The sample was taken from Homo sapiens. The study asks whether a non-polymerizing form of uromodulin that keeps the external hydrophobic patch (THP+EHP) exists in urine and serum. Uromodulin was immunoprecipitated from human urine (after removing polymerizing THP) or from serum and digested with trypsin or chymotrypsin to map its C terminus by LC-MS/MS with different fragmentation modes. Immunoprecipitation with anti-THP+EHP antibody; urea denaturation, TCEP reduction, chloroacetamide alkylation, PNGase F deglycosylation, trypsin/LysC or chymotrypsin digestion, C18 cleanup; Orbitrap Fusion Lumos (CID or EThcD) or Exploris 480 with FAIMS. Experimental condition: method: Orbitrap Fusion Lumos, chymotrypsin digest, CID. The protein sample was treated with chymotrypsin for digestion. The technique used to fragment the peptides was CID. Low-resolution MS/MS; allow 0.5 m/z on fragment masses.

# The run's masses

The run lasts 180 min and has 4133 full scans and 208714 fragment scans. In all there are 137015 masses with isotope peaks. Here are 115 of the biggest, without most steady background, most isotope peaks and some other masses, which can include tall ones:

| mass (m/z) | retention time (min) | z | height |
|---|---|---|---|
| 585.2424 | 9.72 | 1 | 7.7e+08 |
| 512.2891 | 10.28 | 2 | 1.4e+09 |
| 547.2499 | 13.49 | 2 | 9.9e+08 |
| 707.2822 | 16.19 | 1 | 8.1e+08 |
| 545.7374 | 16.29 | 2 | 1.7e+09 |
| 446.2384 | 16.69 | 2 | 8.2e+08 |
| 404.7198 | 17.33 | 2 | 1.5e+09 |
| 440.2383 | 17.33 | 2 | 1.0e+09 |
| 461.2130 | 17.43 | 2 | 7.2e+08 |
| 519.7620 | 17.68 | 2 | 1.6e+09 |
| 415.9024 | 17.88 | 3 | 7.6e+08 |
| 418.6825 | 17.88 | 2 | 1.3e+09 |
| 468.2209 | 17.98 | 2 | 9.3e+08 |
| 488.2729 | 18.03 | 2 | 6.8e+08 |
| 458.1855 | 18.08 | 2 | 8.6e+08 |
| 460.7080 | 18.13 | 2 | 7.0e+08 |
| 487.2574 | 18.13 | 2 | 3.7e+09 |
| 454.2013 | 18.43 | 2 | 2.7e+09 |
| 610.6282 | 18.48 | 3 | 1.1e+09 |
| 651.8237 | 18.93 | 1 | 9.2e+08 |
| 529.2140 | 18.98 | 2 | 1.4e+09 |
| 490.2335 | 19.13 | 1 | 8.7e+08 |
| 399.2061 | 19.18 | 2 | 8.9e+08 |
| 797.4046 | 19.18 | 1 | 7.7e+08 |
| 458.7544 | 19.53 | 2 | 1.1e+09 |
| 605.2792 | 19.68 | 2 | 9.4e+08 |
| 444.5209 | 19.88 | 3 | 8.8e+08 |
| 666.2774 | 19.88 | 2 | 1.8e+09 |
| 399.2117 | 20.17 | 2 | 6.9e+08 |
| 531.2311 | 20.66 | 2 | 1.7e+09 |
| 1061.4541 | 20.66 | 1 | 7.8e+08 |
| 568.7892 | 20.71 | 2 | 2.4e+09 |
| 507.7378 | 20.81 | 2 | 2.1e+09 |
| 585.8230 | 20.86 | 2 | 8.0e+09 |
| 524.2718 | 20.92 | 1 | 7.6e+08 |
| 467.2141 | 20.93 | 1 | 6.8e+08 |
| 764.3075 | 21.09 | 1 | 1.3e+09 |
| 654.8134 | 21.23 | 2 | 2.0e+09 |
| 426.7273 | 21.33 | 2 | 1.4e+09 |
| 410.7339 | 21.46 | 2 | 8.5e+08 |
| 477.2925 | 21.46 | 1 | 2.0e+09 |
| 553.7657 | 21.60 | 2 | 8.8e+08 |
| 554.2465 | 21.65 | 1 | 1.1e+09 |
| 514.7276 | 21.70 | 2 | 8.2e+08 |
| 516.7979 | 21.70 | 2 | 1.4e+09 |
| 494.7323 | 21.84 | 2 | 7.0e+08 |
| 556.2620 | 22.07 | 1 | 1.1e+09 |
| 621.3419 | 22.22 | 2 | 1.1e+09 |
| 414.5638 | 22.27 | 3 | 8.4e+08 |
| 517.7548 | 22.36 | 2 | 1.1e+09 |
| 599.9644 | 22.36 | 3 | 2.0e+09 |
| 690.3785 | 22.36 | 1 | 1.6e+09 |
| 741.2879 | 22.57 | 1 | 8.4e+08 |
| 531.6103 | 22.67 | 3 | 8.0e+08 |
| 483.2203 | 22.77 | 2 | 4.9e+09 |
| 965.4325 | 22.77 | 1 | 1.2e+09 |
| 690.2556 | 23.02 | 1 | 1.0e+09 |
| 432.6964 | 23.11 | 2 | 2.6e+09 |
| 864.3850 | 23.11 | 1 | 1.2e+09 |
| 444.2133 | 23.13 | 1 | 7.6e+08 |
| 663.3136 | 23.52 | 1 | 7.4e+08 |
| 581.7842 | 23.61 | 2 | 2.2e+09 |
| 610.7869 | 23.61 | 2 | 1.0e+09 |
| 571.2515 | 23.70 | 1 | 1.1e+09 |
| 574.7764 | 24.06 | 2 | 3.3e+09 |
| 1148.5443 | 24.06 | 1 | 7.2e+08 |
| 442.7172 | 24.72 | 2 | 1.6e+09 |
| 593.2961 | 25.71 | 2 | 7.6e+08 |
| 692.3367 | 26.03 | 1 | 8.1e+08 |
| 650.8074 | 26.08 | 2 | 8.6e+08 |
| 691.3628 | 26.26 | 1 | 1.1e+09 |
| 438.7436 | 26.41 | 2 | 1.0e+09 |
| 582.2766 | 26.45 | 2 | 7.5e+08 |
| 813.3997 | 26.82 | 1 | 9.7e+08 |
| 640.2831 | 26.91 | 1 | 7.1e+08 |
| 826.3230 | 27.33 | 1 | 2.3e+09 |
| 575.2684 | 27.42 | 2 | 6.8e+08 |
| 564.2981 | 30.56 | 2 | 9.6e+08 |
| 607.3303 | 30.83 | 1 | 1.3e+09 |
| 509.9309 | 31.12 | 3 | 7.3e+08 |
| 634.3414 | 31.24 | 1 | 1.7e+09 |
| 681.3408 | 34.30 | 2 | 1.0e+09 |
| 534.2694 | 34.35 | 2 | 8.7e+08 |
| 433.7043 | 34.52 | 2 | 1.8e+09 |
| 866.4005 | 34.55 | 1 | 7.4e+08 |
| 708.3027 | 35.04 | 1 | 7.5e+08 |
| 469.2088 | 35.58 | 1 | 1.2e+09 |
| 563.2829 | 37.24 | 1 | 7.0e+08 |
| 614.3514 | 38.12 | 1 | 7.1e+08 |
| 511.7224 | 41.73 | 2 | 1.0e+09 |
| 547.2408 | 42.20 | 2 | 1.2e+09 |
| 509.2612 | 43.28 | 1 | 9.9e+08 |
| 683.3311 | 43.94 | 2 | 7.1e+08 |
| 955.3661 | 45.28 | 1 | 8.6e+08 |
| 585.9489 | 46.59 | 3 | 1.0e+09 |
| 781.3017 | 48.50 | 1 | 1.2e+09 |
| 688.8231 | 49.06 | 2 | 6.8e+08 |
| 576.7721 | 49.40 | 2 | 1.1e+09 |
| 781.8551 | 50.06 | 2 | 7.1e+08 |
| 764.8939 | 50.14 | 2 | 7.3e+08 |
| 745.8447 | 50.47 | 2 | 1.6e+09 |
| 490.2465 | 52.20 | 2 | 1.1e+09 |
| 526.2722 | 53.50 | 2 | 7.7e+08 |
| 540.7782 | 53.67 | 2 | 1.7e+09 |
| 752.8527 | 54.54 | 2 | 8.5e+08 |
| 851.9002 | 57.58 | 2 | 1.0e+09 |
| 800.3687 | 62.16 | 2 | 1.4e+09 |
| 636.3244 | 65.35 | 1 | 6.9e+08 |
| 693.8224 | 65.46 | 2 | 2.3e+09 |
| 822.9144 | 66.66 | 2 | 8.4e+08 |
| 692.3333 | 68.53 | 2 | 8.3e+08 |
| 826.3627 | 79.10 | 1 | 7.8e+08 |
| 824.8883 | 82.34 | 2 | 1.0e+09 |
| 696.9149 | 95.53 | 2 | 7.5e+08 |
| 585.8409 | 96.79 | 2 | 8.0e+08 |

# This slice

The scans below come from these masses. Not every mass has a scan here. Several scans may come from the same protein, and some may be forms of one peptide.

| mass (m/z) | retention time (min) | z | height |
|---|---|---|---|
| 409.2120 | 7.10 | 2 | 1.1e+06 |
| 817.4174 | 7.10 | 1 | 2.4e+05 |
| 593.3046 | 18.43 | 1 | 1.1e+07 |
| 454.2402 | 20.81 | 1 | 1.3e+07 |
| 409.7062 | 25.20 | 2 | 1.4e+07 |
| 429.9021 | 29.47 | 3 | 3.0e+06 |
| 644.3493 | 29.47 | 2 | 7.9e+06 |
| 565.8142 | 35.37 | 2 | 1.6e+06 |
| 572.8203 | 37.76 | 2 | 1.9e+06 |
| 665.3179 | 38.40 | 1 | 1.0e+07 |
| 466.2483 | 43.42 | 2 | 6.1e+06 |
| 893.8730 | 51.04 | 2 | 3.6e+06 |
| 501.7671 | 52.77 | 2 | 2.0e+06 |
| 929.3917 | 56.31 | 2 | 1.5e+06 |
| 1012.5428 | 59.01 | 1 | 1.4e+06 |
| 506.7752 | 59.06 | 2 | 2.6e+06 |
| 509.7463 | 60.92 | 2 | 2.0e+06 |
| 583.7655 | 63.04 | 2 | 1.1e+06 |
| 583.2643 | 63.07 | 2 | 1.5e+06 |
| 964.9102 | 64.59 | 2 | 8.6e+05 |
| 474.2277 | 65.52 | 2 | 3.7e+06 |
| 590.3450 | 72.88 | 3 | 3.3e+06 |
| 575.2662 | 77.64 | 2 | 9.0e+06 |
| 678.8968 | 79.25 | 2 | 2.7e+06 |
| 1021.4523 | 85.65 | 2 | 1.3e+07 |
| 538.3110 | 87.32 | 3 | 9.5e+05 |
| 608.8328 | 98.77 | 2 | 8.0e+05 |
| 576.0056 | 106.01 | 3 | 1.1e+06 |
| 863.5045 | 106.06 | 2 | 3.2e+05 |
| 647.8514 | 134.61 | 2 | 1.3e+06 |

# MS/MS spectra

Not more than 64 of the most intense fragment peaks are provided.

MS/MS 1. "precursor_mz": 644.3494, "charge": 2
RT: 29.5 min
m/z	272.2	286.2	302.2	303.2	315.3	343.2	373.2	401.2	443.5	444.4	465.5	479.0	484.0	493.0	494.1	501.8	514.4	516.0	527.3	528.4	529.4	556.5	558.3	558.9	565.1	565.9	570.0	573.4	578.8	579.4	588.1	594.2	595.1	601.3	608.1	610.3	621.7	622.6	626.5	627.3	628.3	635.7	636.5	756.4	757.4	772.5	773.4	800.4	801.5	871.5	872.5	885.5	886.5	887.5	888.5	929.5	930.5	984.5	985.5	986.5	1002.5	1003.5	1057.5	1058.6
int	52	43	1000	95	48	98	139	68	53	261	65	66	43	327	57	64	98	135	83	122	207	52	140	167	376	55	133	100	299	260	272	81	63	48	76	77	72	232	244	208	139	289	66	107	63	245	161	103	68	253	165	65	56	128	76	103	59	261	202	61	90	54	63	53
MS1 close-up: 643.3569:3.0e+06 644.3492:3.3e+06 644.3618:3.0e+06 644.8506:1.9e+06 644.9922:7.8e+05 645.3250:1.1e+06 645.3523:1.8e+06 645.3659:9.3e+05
Plausible peptides:
1) TALDDRKEGAVL 0.99
Source protein: Sulfhydryl oxidase 1 (QSOX1, O00391)
Annotated peaks: y3 at 302.2, y7 at 772.5, y8 at 887.5, y8 2+ at 444.4, y9 at 1002.5, y9 2+ at 501.8, y10 2+ at 558.3, b3 at 286.2, b4 at 401.2, b5 at 516.0, b7 at 800.4, b8 at 929.5, b10 at 1057.5, b10 2+ at 529.4, y9-H2O at 984.5, y9-H2O 2+ at 493.0, a4 at 373.2, precursor-H2O 2+ at 635.7, b7 isotope at 801.5, y8 isotope at 888.5, b8 isotope at 930.5, y9-H2O isotope at 985.5, y9 isotope at 1003.5, b10 isotope at 1058.6

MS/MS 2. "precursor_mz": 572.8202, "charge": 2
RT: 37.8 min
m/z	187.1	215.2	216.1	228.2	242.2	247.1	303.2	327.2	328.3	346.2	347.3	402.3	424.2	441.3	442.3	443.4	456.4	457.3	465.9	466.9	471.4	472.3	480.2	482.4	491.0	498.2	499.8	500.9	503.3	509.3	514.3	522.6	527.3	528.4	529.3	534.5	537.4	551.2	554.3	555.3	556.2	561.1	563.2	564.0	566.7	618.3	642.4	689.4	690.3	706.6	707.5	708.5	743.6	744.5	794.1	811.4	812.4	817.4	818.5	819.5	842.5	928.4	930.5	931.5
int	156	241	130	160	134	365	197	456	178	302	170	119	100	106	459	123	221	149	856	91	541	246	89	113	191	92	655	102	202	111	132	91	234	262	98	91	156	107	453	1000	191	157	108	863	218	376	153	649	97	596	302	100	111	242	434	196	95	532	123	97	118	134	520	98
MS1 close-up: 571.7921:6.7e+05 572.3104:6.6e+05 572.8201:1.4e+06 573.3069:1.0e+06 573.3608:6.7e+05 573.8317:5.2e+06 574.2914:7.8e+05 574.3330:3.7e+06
Plausible peptides:
1) TLLQADTVRGA 0.99
Source protein: Sulfhydryl oxidase 1 (QSOX1, O00391)
Annotated peaks: y3 at 303.2, y4 at 402.3, y5 at 503.3, y6 at 618.3, y7 at 689.4, y8 at 817.4, y9 at 930.5, y9 2+ at 465.9, b2 at 215.2, b4 at 456.4, b5 at 527.3, b6 at 642.4, b8 at 842.5, b9 2+ at 499.8, b5-H2O at 509.3, a2 at 187.1, precursor-H2O 2+ at 564.0, y7 isotope at 690.3, y8 isotope at 818.5, y9 isotope at 931.5

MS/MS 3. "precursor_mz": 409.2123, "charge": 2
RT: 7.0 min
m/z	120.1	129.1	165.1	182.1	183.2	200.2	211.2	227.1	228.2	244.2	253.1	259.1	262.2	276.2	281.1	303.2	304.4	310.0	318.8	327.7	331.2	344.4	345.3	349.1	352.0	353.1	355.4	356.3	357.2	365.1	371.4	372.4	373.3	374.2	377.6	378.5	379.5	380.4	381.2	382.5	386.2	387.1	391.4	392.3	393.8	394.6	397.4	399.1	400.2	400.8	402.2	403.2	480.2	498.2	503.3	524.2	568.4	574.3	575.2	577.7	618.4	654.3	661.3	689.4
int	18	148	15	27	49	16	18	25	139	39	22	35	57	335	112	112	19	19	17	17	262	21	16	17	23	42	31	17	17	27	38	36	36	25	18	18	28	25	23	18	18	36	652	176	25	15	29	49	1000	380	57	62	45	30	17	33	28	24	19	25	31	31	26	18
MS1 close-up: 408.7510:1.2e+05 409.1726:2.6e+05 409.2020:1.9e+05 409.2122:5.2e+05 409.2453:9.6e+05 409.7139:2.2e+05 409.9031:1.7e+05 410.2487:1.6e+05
Against scan 2, the neutral mass is about 327.22 Da lighter. The peaks in common include scan 2's y3, y4 and y6.
Plausible peptides:
1) QADTVRGA 0.95
Source protein: Sulfhydryl oxidase 1 (QSOX1, O00391)
Annotated peaks: y3 at 303.2, y4 at 402.2, y6 at 618.4, y2-H2O at 129.1, b2-H2O at 182.1, b2-NH3 at 183.2, b4-NH3 at 399.1, b5-NH3 at 498.2, b6-NH3 at 654.3, precursor-H2O 2+ at 400.2

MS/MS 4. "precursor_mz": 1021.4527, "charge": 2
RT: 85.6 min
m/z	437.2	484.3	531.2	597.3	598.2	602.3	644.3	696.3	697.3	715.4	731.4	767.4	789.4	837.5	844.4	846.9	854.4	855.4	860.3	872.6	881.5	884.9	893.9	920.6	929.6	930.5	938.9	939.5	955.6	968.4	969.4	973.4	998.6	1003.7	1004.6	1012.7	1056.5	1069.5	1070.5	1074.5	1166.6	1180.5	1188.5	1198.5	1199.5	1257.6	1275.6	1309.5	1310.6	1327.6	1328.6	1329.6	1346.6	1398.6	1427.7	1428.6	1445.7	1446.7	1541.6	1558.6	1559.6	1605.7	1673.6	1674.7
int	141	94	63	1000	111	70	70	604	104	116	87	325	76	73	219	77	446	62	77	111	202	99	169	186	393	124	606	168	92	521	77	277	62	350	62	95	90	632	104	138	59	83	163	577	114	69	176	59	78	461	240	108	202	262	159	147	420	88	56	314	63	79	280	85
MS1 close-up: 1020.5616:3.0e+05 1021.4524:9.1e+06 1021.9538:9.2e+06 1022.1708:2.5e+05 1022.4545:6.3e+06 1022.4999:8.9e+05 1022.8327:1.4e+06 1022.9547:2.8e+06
Plausible peptides:
1) LAALDC[Carbamidomethyl]AEETNSAVC[Carbamidomethyl]RDF 0.99
Source protein: Sulfhydryl oxidase 1 (QSOX1, O00391)
Annotated peaks: y3 at 437.2, y4 at 597.3, y5 at 696.3, y6 at 767.4, y7 at 854.4, y8 at 968.4, y9 at 1069.5, y10 at 1198.5, y11 at 1327.6, y12 at 1398.6, y13 at 1558.6, y14 at 1673.6, y15 2+ at 893.9, y16 2+ at 929.6, b5 at 484.3, b6 at 644.3, b7 at 715.4, b8 at 844.4, b9 at 973.4, b10 at 1074.5, b11 at 1188.5, b12 at 1275.6, b13 at 1346.6, b14 at 1445.7, b15 at 1605.7, b16 2+ at 881.5, b17 2+ at 938.9, y10-H2O at 1180.5, y11-H2O at 1309.5, y11-NH3 at 1310.6, y13-NH3 at 1541.6, y15-H2O 2+ at 884.9, y16-H2O 2+ at 920.6, b10-H2O at 1056.5, b12-H2O at 1257.6, b14-H2O at 1427.7, precursor-H2O 2+ at 1012.7, y4 isotope at 598.2, y7 isotope at 855.4, y8 isotope at 969.4, y9 isotope at 1070.5, y10 isotope at 1199.5, b14 isotope at 1446.7, y13 isotope at 1559.6, y14 isotope at 1674.7

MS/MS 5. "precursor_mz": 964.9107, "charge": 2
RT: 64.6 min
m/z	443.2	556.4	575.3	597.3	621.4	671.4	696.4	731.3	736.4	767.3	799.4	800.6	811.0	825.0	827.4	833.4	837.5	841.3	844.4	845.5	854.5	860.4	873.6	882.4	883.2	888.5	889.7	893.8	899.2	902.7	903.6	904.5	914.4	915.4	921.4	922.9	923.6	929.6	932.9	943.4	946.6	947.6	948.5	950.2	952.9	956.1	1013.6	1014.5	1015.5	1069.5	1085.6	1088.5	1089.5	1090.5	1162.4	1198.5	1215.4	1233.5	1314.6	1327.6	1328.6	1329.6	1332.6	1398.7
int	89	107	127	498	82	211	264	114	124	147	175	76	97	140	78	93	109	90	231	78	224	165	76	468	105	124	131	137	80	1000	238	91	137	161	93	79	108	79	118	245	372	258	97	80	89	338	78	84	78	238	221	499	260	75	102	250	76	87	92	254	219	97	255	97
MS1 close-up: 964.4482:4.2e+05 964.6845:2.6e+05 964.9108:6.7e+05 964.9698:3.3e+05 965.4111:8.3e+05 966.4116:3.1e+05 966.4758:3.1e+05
Compared with scan 4, the neutral mass is about 113.08 Da lighter. Shared peaks include that scan's y5, y6, y7, y9, y10, y11, y12 and y16 2+. Moved by the same mass: that scan's b8 to 731.3 (b7 here), b9 to 860.4 (b8 here), b12 to 1162.4 (b11 here), b13 to 1233.5 (b12 here), b14 to 1332.6 (b13 here).
Plausible peptides:
1) AALDC[Carbamidomethyl]AEETNSAVC[Carbamidomethyl]RDF 0.99
Source protein: Sulfhydryl oxidase 1 (QSOX1, O00391)
Annotated peaks: y4 at 597.3, y5 at 696.4, y6 at 767.3, y7 at 854.5, y9 at 1069.5, y10 at 1198.5, y11 at 1327.6, y12 at 1398.7, y16 2+ at 929.6, b7 at 731.3, b8 at 860.4, b11 at 1162.4, b12 at 1233.5, b13 at 1332.6, b16 2+ at 882.4, b9-H2O at 943.4, b12-H2O at 1215.4, b13-H2O at 1314.6, y14 2+ or y7-NH3 at 837.5, precursor-H2O 2+ at 956.1, y11 isotope at 1328.6

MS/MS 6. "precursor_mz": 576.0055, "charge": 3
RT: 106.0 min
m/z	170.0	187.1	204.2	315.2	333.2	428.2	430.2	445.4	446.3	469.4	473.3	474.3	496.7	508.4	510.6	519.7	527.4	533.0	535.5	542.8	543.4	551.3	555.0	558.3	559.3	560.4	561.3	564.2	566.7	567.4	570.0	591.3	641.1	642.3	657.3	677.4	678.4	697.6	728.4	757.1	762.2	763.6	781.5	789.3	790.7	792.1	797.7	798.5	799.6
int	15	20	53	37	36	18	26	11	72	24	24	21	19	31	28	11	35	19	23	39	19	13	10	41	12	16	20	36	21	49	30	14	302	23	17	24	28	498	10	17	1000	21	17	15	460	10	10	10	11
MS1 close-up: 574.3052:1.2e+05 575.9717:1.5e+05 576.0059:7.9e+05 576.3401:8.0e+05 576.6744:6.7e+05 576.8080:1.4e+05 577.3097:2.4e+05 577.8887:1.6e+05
Plausible peptides:
1) ILRIEVGRFPVLEGQ 0.99
Source protein: Sulfhydryl oxidase 1 (QSOX1, O00391)
Annotated peaks: y2 at 204.2, y3 at 333.2, y4 at 446.3, y8 2+ at 473.3, b8 2+ at 469.4, b11 2+ at 641.1, b12 2+ at 697.6, b13 2+ at 762.2, b14 2+ at 790.7, y3-H2O at 315.2

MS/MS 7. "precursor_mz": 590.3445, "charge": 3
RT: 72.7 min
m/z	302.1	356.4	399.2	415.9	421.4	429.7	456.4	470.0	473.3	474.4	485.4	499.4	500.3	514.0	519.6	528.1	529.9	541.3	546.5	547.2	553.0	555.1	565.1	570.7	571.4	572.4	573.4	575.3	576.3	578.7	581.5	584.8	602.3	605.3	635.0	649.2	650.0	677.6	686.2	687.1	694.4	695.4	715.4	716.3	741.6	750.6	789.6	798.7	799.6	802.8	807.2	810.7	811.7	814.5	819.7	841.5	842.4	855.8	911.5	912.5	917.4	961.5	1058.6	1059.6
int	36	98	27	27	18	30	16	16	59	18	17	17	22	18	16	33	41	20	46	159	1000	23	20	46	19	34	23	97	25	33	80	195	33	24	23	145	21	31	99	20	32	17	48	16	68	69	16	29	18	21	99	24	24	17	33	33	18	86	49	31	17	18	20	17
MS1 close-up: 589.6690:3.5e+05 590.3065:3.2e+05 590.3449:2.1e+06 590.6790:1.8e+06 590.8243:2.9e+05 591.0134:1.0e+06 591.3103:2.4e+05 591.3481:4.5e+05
Plausible peptides:
1) RIEVGRFPVLEGQRL 0.99
Source protein: Sulfhydryl oxidase 1 (QSOX1, O00391)
Annotated peaks: y4 at 473.3, y5 at 602.3, y6 at 715.4, y8 at 911.5, y9 2+ at 529.9, y12 2+ at 686.2, y13 2+ at 750.6, y14 2+ at 807.2, b6 2+ at 356.4, b9 2+ at 528.1, b11 2+ at 649.2, b14 2+ at 819.7, b6-NH3 at 694.4, b10-H2O 2+ at 575.3, y4 isotope at 474.4, b6-NH3 isotope at 695.4, y6 isotope at 716.3, y8 isotope at 912.5

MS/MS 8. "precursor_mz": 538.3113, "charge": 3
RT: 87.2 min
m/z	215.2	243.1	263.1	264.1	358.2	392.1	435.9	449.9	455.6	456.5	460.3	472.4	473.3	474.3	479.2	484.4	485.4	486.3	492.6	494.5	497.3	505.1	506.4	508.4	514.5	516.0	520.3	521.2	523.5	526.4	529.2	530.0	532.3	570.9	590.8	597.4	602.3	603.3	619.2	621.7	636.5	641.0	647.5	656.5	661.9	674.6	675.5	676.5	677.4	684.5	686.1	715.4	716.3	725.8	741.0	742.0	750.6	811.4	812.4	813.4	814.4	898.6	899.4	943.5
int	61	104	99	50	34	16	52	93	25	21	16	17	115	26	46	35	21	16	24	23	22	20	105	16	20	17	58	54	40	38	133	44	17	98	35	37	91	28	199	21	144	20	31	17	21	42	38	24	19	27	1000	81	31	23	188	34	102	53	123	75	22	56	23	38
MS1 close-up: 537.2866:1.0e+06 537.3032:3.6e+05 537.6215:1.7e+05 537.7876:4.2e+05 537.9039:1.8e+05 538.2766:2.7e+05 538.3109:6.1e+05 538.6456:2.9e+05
Relative to scan 7, this peptide measures about 156.10 Da lighter. The peaks in common include that scan's y4, y5, y6, y12 2+ and y13 2+. Shifted by that mass, divided by the ion's charge: scan 7's b9 2+ to 449.9 (b8 2+ here), b11 2+ to 570.9 (b10 2+ here).
Plausible peptides:
1) IEVGRFPVLEGQRL 0.99
Source protein: Sulfhydryl oxidase 1 (QSOX1, O00391)
Annotated peaks: y4 at 473.3, y5 at 602.3, y6 at 715.4, y6 2+ at 358.2, y11 2+ at 636.5, y12 2+ at 686.1, y13 2+ at 750.6, b2 at 243.1, b8 at 898.6, b8 2+ at 449.9, b9 2+ at 506.4, b10 2+ at 570.9, a2 at 215.2, y4 isotope at 474.3, y5 isotope at 603.3, y6 isotope at 716.3, b8 isotope at 899.4

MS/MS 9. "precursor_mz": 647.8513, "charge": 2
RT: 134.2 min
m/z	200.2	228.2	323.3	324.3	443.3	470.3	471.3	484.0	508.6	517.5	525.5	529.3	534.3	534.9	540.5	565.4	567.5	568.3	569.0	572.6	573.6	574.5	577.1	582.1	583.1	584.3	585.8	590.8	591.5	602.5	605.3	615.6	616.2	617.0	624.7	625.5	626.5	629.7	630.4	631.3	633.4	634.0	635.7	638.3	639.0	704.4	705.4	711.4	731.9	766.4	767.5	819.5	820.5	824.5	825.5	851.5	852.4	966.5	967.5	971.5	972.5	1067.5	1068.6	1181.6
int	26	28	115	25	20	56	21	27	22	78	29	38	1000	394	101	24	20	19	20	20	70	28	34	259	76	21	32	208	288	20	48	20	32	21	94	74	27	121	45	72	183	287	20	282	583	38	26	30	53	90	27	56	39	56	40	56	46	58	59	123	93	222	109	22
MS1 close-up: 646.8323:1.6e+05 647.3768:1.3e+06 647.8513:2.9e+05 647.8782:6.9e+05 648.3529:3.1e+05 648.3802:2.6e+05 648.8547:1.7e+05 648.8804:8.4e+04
Plausible peptides:
1) NIPGFPTVRFF 0.98
Source protein: Sulfhydryl oxidase 1 (QSOX1, O00391)
Annotated peaks: y4 at 568.3, y6 at 766.4, y9 at 1067.5, y9 2+ at 534.3, y10 2+ at 590.8, b2 at 228.2, b5 at 529.3, y10-H2O 2+ at 582.1, a2 at 200.2, precursor-H2O 2+ at 639.0, y6 isotope at 767.5, y9 isotope at 1068.6

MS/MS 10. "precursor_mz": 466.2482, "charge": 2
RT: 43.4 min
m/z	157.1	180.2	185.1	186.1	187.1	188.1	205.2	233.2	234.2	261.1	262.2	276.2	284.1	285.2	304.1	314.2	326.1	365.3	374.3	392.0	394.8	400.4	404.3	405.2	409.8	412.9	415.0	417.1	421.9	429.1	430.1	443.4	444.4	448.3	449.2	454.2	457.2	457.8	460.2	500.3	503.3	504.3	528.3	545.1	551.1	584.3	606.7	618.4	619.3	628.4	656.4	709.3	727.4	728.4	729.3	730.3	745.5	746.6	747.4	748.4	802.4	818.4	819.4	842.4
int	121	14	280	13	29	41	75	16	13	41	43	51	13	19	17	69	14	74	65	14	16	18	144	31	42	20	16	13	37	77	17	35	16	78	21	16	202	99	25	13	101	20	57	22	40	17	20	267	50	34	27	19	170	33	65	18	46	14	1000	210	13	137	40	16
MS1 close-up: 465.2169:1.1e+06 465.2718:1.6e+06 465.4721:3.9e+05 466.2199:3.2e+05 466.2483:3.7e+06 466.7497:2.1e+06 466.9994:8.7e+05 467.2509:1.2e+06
Plausible peptides:
1) LAEDVKAW 0.99
Source protein: Sulfhydryl oxidase 1 (QSOX1, O00391)
Annotated peaks: y1 at 205.2, y2 at 276.2, y3 at 404.3, y4 at 503.3, y5 at 618.4, y6 at 747.4, y6 2+ at 374.3, y7 at 818.4, y7 2+ at 409.8, b2 at 185.1, b3 at 314.2, b4 at 429.1, b5 at 528.3, b6 at 656.4, b7 at 727.4, y1-H2O at 187.1, y1-NH3 at 188.1, y6-H2O at 729.3, a2 at 157.1, a6 at 628.4, precursor-H2O 2+ at 457.2, y3 isotope at 405.2, b4 isotope at 430.1, y4 isotope at 504.3, y5 isotope at 619.3, b7 isotope at 728.4, y6-H2O isotope at 730.3, y6 isotope at 748.4, y7 isotope at 819.4

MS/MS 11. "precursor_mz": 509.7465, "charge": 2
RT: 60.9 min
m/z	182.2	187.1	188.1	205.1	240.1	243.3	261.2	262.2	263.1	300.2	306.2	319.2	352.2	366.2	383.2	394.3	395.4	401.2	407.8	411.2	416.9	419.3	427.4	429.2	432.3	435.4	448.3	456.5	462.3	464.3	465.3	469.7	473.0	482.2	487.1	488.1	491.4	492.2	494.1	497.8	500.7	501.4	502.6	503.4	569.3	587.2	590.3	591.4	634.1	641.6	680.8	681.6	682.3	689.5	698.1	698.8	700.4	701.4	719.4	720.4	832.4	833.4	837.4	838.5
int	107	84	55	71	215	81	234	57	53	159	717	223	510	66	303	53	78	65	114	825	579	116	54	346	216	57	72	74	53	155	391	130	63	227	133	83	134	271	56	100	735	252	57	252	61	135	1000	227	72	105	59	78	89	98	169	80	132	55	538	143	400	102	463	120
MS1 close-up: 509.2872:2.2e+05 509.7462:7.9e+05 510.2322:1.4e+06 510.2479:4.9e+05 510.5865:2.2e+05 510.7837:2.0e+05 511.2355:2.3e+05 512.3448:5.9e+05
Plausible peptides:
1) ADLESALHY 0.99
Source protein: Sulfhydryl oxidase 1 (QSOX1, O00391)
Annotated peaks: y1 at 182.2, y2 at 319.2, y3 at 432.3, y4 at 503.4, y5 at 590.3, y6 at 719.4, y7 at 832.4, y7 2+ at 416.9, b2 at 187.1, b3 at 300.2, b4 at 429.2, b6 at 587.2, b7 at 700.4, b8 at 837.4, b8 2+ at 419.3, b6-H2O at 569.3, b7-H2O at 682.3, a4 at 401.2, precursor-H2O 2+ at 500.7, y5 isotope at 591.4, y6 isotope at 720.4, y7 isotope at 833.4, b8 isotope at 838.5

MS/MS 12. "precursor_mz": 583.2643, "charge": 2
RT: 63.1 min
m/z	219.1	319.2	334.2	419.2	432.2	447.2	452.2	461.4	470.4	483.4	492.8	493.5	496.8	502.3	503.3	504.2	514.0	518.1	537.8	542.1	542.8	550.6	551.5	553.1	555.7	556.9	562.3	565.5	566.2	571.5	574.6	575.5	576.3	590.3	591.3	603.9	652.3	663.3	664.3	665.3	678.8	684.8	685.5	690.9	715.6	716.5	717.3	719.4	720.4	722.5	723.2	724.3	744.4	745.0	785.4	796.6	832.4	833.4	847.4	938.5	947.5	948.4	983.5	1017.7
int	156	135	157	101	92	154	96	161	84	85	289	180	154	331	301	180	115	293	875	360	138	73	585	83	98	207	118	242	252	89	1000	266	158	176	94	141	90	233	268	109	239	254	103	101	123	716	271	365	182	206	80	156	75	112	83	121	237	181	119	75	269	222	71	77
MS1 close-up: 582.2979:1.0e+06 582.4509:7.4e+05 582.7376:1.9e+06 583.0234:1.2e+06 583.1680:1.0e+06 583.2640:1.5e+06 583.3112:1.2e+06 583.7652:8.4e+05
Relative to scan 11, this peptide measures about 147.04 Da heavier. Recurring here: scan 11's y2, y3, y5, y6 and y7. Shifted by that mass: scan 11's b2 to 334.2 (b3 here), b3 to 447.2 (b4 here), b7 to 847.4 (b8 here).
Plausible peptides:
1) M[Oxidation]ADLESALHY 0.99
Source protein: Sulfhydryl oxidase 1 (QSOX1, O00391)
Annotated peaks: y2 at 319.2, y3 at 432.2, y5 at 590.3, y6 at 719.4, y7 at 832.4, y8 at 947.5, b2 at 219.1, b3 at 334.2, b4 at 447.2, b6 at 663.3, b8 at 847.4, a4 at 419.2, precursor-H2O 2+ at 574.6, y6 isotope at 720.4

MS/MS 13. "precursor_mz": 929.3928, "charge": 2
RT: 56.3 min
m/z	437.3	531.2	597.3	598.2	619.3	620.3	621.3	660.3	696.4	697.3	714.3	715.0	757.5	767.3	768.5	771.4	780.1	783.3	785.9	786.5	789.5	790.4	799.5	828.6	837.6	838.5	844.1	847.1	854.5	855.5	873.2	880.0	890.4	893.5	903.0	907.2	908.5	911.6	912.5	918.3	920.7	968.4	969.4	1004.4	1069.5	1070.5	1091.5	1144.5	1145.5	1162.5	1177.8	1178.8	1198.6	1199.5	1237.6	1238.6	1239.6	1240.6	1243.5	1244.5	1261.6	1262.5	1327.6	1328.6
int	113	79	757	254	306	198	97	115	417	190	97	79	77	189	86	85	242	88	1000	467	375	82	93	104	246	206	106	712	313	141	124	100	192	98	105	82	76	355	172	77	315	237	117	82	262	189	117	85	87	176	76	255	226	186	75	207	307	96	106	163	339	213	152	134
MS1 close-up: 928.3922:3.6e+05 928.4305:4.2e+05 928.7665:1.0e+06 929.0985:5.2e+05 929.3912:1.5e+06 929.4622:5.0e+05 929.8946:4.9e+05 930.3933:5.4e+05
Compared with scan 5, this peptide measures about 71.04 Da lighter. The peaks in common include that scan's y4, y5, y6, y7, y9, y10 and y11. Shifted by that mass, divided by the ion's charge: that scan's b7 to 660.3 (b6 here), b11 to 1091.5 (b10 here), b12 to 1162.5 (b11 here), b13 to 1261.6 (b12 here), b16 2+ to 847.1 (b15 2+ here).
Plausible peptides:
1) ALDC[Carbamidomethyl]AEETNSAVC[Carbamidomethyl]RDF 0.99
Source protein: Sulfhydryl oxidase 1 (QSOX1, O00391)
Annotated peaks: y3 at 437.3, y4 at 597.3, y5 at 696.4, y6 at 767.3, y7 at 854.5, y8 at 968.4, y9 at 1069.5, y10 at 1198.6, y11 at 1327.6, y14 2+ at 837.6, b5 at 531.2, b6 at 660.3, b8 at 890.4, b9 at 1004.4, b10 at 1091.5, b11 at 1162.5, b12 at 1261.6, b15 2+ at 847.1, b11-H2O at 1144.5, b11-NH3 at 1145.5, b12-H2O at 1243.5, b12-NH3 at 1244.5, b7 or b14 2+ at 789.5, precursor-H2O 2+ at 920.7, y4 isotope at 598.2, y5 isotope at 697.3, y6 isotope at 768.5, y7 isotope at 855.5, y8 isotope at 969.4, y9 isotope at 1070.5, y10 isotope at 1199.5, b12 isotope at 1262.5, y11 isotope at 1328.6

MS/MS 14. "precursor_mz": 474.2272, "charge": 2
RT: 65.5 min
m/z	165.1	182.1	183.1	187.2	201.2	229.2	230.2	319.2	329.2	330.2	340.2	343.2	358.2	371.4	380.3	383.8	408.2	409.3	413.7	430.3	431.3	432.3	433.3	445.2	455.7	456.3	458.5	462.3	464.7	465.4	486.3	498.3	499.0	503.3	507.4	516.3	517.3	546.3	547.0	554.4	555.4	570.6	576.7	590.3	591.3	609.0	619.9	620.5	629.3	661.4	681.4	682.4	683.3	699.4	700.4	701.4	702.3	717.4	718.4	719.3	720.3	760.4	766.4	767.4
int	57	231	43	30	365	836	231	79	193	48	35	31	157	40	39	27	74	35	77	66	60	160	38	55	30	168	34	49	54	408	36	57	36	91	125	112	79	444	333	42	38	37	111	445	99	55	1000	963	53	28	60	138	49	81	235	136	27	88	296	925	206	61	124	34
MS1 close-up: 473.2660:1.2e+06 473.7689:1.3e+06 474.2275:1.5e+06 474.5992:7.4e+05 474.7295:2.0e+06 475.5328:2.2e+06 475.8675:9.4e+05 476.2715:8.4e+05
Compared with scan 11, this peptide measures about 71.04 Da lighter. Shared peaks include that scan's y1, y2, y3, y4, y5 and y6. Shifted by that mass: scan 11's b3 to 229.2 (b2 here), b4 to 358.2 (b3 here), b6 to 516.3 (b5 here), b7 to 629.3 (b6 here), b8 to 766.4 (b7 here).
Plausible peptides:
1) DLESALHY 0.99
Source protein: Sulfhydryl oxidase 1 (QSOX1, O00391)
Annotated peaks: y1 at 182.1, y2 at 319.2, y3 at 432.3, y4 at 503.3, y5 at 590.3, y6 at 719.3, b2 at 229.2, b3 at 358.2, b4 at 445.2, b5 at 516.3, b6 at 629.3, b7 at 766.4, b3-H2O at 340.2, b5-H2O at 498.3, a2 at 201.2, precursor-H2O 2+ at 465.4, y3 isotope at 433.3, y5 isotope at 591.3, y6 isotope at 720.3, b7 isotope at 767.4

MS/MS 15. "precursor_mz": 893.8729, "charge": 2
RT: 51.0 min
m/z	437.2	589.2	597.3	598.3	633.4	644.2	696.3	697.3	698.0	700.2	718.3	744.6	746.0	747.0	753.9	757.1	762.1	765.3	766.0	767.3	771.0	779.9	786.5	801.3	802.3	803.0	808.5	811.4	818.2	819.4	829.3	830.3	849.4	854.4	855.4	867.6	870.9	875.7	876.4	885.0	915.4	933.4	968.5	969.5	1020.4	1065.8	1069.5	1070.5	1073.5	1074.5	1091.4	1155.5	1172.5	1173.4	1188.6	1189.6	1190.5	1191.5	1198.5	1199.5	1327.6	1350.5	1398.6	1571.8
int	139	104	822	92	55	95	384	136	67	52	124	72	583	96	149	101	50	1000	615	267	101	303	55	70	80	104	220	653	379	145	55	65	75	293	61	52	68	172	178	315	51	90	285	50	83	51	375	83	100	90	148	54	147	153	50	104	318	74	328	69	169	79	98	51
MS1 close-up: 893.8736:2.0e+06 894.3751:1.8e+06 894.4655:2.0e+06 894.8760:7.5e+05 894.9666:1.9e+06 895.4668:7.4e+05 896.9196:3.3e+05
Against scan 13, the neutral mass is about 71.04 Da lighter. The peaks in common include scan 13's y4, y5, y6, y7, y8, y9, y10 and y11. Moved by the same mass: that scan's b6 to 589.2 (b5 here), b8 to 819.4 (b7 here), b9 to 933.4 (b8 here), b10 to 1020.4 (b9 here), b11 to 1091.4 (b10 here).
Plausible peptides:
1) LDC[Carbamidomethyl]AEETNSAVC[Carbamidomethyl]RDF 0.99
Source protein: Sulfhydryl oxidase 1 (QSOX1, O00391)
Annotated peaks: y3 at 437.2, y4 at 597.3, y5 at 696.3, y6 at 767.3, y7 at 854.4, y8 at 968.5, y9 at 1069.5, y10 at 1198.5, y11 at 1327.6, y12 at 1398.6, y13 2+ at 779.9, b5 at 589.2, b6 at 718.3, b7 at 819.4, b8 at 933.4, b9 at 1020.4, b10 at 1091.4, b11 at 1190.5, b12 at 1350.5, b13 2+ at 753.9, b14 2+ at 811.4, y13-H2O 2+ at 771.0, b6-H2O at 700.2, b7-H2O at 801.3, b8-H2O at 915.4, b10-H2O at 1073.5, b11-H2O at 1172.5, b11-NH3 at 1173.4, precursor-H2O 2+ at 885.0, y4 isotope at 598.3, y5 isotope at 697.3, y7 isotope at 855.4, y8 isotope at 969.5, y9 isotope at 1070.5, b11 isotope at 1191.5, y10 isotope at 1199.5

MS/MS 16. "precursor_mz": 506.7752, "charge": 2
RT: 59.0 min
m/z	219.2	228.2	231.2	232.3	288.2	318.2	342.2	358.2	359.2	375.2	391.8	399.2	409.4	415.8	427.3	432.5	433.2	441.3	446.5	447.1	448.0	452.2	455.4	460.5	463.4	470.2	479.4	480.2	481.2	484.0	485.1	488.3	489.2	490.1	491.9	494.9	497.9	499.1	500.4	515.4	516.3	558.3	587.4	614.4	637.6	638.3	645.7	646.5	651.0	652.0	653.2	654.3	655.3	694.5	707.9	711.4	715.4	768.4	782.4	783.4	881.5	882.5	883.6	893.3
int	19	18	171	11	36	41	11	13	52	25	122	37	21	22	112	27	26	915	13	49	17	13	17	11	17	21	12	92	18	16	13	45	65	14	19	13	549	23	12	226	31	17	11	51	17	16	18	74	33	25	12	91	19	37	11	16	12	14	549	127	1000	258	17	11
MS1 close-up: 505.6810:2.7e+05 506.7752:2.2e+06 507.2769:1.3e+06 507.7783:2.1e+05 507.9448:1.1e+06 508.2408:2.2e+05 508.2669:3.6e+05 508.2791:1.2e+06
Plausible peptides:
1) [Gln->pyro-Glu]-QADTVRGAVL 0.99
Source protein: Sulfhydryl oxidase 1 (QSOX1, O00391)
Annotated peaks: y2 at 231.2, y4 at 359.2, y5 at 515.4, y6 at 614.4, y8 2+ at 415.8, b4 at 399.2, b6 at 654.3, b8 at 782.4, b8 2+ at 391.8, b9 at 881.5, b9 2+ at 441.3, b5-H2O at 480.2, a5 at 470.2, precursor-H2O 2+ at 497.9, y5 isotope at 516.3, b6 isotope at 655.3, b8 isotope at 783.4, b9 isotope at 882.5

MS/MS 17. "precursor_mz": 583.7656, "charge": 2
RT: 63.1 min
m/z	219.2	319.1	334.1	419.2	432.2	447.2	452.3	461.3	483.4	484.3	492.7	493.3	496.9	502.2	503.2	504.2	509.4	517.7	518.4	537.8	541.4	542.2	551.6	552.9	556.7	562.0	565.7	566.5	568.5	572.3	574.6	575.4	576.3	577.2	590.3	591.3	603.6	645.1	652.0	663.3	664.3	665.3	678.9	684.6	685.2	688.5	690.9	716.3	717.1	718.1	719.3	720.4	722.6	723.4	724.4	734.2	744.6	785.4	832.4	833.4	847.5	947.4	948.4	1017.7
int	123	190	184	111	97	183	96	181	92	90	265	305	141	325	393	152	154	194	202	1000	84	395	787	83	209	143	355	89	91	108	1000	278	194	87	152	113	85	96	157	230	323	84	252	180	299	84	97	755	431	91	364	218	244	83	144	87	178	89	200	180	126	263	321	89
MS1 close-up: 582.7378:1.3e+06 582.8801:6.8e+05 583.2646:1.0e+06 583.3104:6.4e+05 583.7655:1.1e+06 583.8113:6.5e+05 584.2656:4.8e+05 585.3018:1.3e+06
Plausible peptides:
1) M[Oxidation]ADLESALHY picked at isotope +1 0.99
Source protein: Sulfhydryl oxidase 1 (QSOX1, O00391)
Annotated peaks: y2 at 319.1, y3 at 432.2, y4 at 503.2, y5 at 590.3, y6 at 719.3, y7 at 832.4, y8 at 947.4, b2 at 219.2, b3 at 334.1, b4 at 447.2, b6 at 663.3, b7 at 734.2, b8 at 847.5, y5-H2O at 572.3, b7-H2O at 716.3, a4 at 419.2, precursor-H2O 2+ at 574.6, y4 isotope at 504.2, y6 isotope at 720.4

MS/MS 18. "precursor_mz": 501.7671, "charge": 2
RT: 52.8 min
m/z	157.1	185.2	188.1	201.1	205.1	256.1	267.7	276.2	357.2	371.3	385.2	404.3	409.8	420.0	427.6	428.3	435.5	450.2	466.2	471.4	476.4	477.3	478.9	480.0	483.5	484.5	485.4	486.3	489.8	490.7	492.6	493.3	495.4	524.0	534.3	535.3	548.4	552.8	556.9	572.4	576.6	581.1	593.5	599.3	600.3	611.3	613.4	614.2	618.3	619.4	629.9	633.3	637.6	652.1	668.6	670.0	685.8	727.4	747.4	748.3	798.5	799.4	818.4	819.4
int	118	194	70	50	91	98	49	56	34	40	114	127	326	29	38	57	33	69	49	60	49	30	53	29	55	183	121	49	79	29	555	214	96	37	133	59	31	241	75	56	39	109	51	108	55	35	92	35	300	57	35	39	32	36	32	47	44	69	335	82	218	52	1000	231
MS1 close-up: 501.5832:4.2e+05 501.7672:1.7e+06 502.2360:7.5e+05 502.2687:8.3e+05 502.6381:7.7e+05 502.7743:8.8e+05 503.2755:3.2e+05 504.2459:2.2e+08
Relative to scan 10, the neutral mass is about 71.04 Da heavier. Shared peaks include that scan's y1, y2, y3, y5, y6, y7 and y7 2+. Shifted by that mass: scan 10's b2 to 256.1 (b3 here), b3 to 385.2 (b4 here), b5 to 599.3 (b6 here), b6 to 727.4 (b7 here), b7 to 798.5 (b8 here).
Plausible peptides:
1) ALAEDVKAW 0.99
Source protein: Sulfhydryl oxidase 1 (QSOX1, O00391)
Annotated peaks: y1 at 205.1, y2 at 276.2, y3 at 404.3, y5 at 618.3, y6 at 747.4, y7 at 818.4, y7 2+ at 409.8, y8 2+ at 466.2, b2 at 185.2, b3 at 256.1, b4 at 385.2, b6 at 599.3, b7 at 727.4, b8 at 798.5, a2 at 157.1, a4 at 357.2, precursor-H2O 2+ at 492.6, y5 isotope at 619.4, y6 isotope at 748.3, b8 isotope at 799.4, y7 isotope at 819.4

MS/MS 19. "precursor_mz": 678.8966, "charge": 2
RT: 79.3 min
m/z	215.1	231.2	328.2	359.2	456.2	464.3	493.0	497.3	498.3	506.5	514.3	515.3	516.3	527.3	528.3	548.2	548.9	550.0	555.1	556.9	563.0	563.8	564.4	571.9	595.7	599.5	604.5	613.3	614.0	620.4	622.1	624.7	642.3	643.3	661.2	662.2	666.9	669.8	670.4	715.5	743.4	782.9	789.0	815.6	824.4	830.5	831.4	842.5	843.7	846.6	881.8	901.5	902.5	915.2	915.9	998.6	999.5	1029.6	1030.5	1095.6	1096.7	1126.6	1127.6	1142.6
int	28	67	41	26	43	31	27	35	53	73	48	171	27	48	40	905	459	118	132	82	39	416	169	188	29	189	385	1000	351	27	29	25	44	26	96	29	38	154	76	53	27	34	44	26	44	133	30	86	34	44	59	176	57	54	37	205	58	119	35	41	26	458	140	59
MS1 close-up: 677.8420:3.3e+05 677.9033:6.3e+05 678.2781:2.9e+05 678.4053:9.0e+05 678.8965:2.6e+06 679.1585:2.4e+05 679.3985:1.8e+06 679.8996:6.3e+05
Compared with scan 2, the neutral mass is about 212.15 Da heavier. Shared peaks include scan 2's b2, b4, b5, b6 and b8. Moved by the same mass: scan 2's y3 to 515.3 (y5 here), y5 to 715.5 (y7 here), y6 to 830.5 (y8 here), y7 to 901.5 (y9 here), y8 to 1029.6 (y10 here).
Plausible peptides:
1) TLLQADTVRGAVL 0.99
Source protein: Sulfhydryl oxidase 1 (QSOX1, O00391)
Annotated peaks: y2 at 231.2, y4 at 359.2, y5 at 515.3, y7 at 715.5, y8 at 830.5, y9 at 901.5, y10 at 1029.6, y11 at 1142.6, y11 2+ at 571.9, b2 at 215.1, b3 at 328.2, b4 at 456.2, b5 at 527.3, b6 at 642.3, b7 at 743.4, b8 at 842.5, b9 at 998.6, b11 at 1126.6, b11 2+ at 563.8, b12 2+ at 613.3, y5-H2O at 497.3, y5-NH3 at 498.3, b8-H2O at 824.4, b12-H2O 2+ at 604.5, precursor-H2O 2+ at 669.8, y5 isotope at 516.3, y8 isotope at 831.4, y9 isotope at 902.5, b9 isotope at 999.5, y10 isotope at 1030.5, b11 isotope at 1127.6

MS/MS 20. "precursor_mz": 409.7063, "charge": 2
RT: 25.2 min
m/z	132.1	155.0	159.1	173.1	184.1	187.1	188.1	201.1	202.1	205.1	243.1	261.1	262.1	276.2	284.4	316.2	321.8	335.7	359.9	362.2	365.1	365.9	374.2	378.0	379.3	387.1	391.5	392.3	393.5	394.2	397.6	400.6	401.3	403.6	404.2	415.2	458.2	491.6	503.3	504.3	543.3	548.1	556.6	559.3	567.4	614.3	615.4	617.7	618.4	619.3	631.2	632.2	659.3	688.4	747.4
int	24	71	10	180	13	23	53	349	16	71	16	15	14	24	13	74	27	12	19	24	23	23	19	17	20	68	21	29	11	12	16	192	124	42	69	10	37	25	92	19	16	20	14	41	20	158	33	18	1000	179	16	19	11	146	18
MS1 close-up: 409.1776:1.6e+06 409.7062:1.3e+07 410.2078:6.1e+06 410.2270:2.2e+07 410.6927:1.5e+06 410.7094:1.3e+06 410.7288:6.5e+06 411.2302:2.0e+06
Against scan 10, the neutral mass is about 113.08 Da lighter. Recurring here: scan 10's y1, y2, y3, y4 and y5. Moved by the same mass: that scan's b3 to 201.1 (b2 here), b4 to 316.2 (b3 here), b7 to 614.3 (b6 here).
Plausible peptides:
1) AEDVKAW 0.99
Source protein: Sulfhydryl oxidase 1 (QSOX1, O00391)
Annotated peaks: y1 at 205.1, y2 at 276.2, y3 at 404.2, y4 at 503.3, y5 at 618.4, b2 at 201.1, b3 at 316.2, b6 at 614.3, y1-H2O at 187.1, y1-NH3 at 188.1, a2 at 173.1, precursor-H2O 2+ at 400.6, y4 isotope at 504.3, b6 isotope at 615.4, y5 isotope at 619.3

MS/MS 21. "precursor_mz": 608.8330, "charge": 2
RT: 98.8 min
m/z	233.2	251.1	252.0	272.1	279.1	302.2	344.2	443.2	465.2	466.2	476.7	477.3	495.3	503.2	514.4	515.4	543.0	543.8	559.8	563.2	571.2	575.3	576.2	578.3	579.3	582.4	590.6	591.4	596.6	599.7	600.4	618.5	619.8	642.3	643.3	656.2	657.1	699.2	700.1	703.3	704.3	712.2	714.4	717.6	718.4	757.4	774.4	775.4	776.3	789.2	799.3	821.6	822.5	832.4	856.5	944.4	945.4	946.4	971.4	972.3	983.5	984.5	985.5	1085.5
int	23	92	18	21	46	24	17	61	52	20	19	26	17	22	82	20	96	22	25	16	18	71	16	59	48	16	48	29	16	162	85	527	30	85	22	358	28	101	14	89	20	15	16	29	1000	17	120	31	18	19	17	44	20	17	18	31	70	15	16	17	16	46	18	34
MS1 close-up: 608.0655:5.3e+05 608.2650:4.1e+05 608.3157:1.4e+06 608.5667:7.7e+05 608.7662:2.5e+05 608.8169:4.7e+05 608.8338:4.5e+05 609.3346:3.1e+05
Plausible peptides:
1) VFPVAGADVQTL 0.99
Source protein: Sulfhydryl oxidase 1 (QSOX1, O00391)
Annotated peaks: y2 at 233.2, y5 at 575.3, y7 at 703.3, y8 at 774.4, b5 at 514.4, b7 at 642.3, b10 at 984.5, b11 at 1085.5, precursor-H2O 2+ at 599.7, b5 isotope at 515.4, y5 isotope at 576.2, b7 isotope at 643.3, y7 isotope at 704.3, y8 isotope at 775.4, b10 isotope at 985.5

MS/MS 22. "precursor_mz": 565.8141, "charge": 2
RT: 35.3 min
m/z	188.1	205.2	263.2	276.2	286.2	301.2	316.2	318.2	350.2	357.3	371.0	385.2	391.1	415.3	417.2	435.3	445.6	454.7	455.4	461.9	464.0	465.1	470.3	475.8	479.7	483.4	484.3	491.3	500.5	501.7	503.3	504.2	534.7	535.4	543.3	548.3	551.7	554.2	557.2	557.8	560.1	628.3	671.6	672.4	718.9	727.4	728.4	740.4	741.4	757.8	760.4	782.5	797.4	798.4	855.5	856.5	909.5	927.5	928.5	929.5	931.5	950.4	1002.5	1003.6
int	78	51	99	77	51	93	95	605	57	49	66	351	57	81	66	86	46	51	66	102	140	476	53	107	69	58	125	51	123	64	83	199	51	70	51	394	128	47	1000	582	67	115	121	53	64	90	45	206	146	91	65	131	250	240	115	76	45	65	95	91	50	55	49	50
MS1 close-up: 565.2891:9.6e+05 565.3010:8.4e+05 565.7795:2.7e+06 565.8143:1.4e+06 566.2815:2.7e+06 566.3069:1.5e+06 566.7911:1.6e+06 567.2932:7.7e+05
Against scan 18, the neutral mass is about 128.09 Da heavier. Recurring here: scan 18's y1 and y2. Shifted by that mass: scan 18's b6 to 727.4 (b7 here), b7 to 855.5 (b8 here).
Plausible peptides:
1) KALAEDVKAW 0.99
Source protein: Sulfhydryl oxidase 1 (QSOX1, O00391)
Annotated peaks: y1 at 205.2, y2 at 276.2, y4 at 503.3, y8 at 931.5, y9 at 1002.5, b6 at 628.3, b7 at 727.4, b8 at 855.5, b9 2+ at 464.0, b9-NH3 at 909.5, precursor-H2O 2+ at 557.2, b7 isotope at 728.4, b8 isotope at 856.5

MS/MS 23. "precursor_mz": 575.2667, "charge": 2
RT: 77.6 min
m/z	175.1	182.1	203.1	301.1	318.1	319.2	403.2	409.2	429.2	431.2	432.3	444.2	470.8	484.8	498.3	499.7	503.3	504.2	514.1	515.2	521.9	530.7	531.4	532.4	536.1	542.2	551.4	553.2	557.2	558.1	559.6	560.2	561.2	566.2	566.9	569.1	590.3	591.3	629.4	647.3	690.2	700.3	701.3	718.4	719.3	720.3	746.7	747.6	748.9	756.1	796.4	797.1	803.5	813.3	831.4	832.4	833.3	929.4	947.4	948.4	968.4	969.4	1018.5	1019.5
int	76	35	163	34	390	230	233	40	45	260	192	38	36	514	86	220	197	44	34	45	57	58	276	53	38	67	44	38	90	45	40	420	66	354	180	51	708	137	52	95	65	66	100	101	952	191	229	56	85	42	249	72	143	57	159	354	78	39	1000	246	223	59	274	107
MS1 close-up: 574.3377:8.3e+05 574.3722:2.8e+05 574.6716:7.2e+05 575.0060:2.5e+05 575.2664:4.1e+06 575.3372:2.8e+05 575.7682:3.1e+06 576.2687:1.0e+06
Against scan 12, this peptide measures about 16.00 Da lighter. The peaks in common include scan 12's y2, y3, y5, y6, y7 and y8. Shifted by that mass: scan 12's b2 to 203.1, b3 to 318.1, b4 to 431.2, b6 to 647.3, b8 to 831.4.
Plausible peptides:
1) MADLESALHY 0.99
Source protein: Sulfhydryl oxidase 1 (QSOX1, O00391)
Annotated peaks: y1 at 182.1, y2 at 319.2, y3 at 432.3, y4 at 503.3, y5 at 590.3, y6 at 719.3, y7 at 832.4, y8 at 947.4, y9 at 1018.5, b2 at 203.1, b3 at 318.1, b4 at 431.2, b5 at 560.2, b6 at 647.3, b7 at 718.4, b8 at 831.4, b9 at 968.4, b9 2+ at 484.8, y8-H2O at 929.4, b5-H2O at 542.2, b6-H2O at 629.4, b7-H2O at 700.3, a2 at 175.1, a4 at 403.2, precursor-H2O 2+ at 566.2, y4 isotope at 504.2, b5 isotope at 561.2, y5 isotope at 591.3, y6 isotope at 720.3, y7 isotope at 833.3, y8 isotope at 948.4, b9 isotope at 969.4, y9 isotope at 1019.5

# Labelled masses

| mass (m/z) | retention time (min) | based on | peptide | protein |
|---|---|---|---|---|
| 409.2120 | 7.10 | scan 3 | QADTVRGA | QSOX1 |
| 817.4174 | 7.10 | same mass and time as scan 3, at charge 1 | QADTVRGA | QSOX1 |
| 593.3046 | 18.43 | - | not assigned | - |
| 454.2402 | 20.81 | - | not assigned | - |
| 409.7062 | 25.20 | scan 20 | AEDVKAW | QSOX1 |
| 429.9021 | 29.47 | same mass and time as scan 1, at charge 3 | TALDDRKEGAVL | QSOX1 |
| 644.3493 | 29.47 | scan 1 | TALDDRKEGAVL | QSOX1 |
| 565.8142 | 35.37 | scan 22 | KALAEDVKAW | QSOX1 |
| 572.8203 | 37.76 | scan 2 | TLLQADTVRGA | QSOX1 |
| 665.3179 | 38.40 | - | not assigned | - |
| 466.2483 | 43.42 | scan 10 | LAEDVKAW | QSOX1 |
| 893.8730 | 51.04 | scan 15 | LDC[Carbamidomethyl]AEETNSAVC[Carbamidomethyl]RDF | QSOX1 |
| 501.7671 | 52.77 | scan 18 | ALAEDVKAW | QSOX1 |
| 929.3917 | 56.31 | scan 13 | ALDC[Carbamidomethyl]AEETNSAVC[Carbamidomethyl]RDF | QSOX1 |
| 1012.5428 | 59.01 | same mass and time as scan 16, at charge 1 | [Gln->pyro-Glu]-QADTVRGAVL | QSOX1 |
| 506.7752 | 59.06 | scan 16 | [Gln->pyro-Glu]-QADTVRGAVL | QSOX1 |
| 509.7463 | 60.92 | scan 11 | ADLESALHY | QSOX1 |
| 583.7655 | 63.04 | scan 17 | M[Oxidation]ADLESALHY picked at isotope +1 | QSOX1 |
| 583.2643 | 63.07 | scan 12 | M[Oxidation]ADLESALHY | QSOX1 |
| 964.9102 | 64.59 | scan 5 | AALDC[Carbamidomethyl]AEETNSAVC[Carbamidomethyl]RDF | QSOX1 |
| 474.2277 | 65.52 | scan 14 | DLESALHY | QSOX1 |
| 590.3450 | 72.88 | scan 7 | RIEVGRFPVLEGQRL | QSOX1 |
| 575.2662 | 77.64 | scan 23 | MADLESALHY | QSOX1 |
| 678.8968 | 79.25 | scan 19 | TLLQADTVRGAVL | QSOX1 |
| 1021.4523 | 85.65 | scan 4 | LAALDC[Carbamidomethyl]AEETNSAVC[Carbamidomethyl]RDF | QSOX1 |
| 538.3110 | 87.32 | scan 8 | IEVGRFPVLEGQRL | QSOX1 |
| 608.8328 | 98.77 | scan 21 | VFPVAGADVQTL | QSOX1 |
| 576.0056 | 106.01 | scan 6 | ILRIEVGRFPVLEGQ | QSOX1 |
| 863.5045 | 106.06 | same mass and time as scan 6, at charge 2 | ILRIEVGRFPVLEGQ | QSOX1 |
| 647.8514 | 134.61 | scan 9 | NIPGFPTVRFF | QSOX1 |

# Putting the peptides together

- Scans 1, 2, 3, 4, 5, 6, 7, 8, 9, 10, 11, 12, 13, 14, 15, 16, 17, 18, 19, 20, 21, 22 and 23: 21 peptides of Sulfhydryl oxidase 1 (QSOX1, O00391). These scans cover residues 43-55, 81-90, 96-124, 135-146, 301-327 and 373-384 of its 747 residues.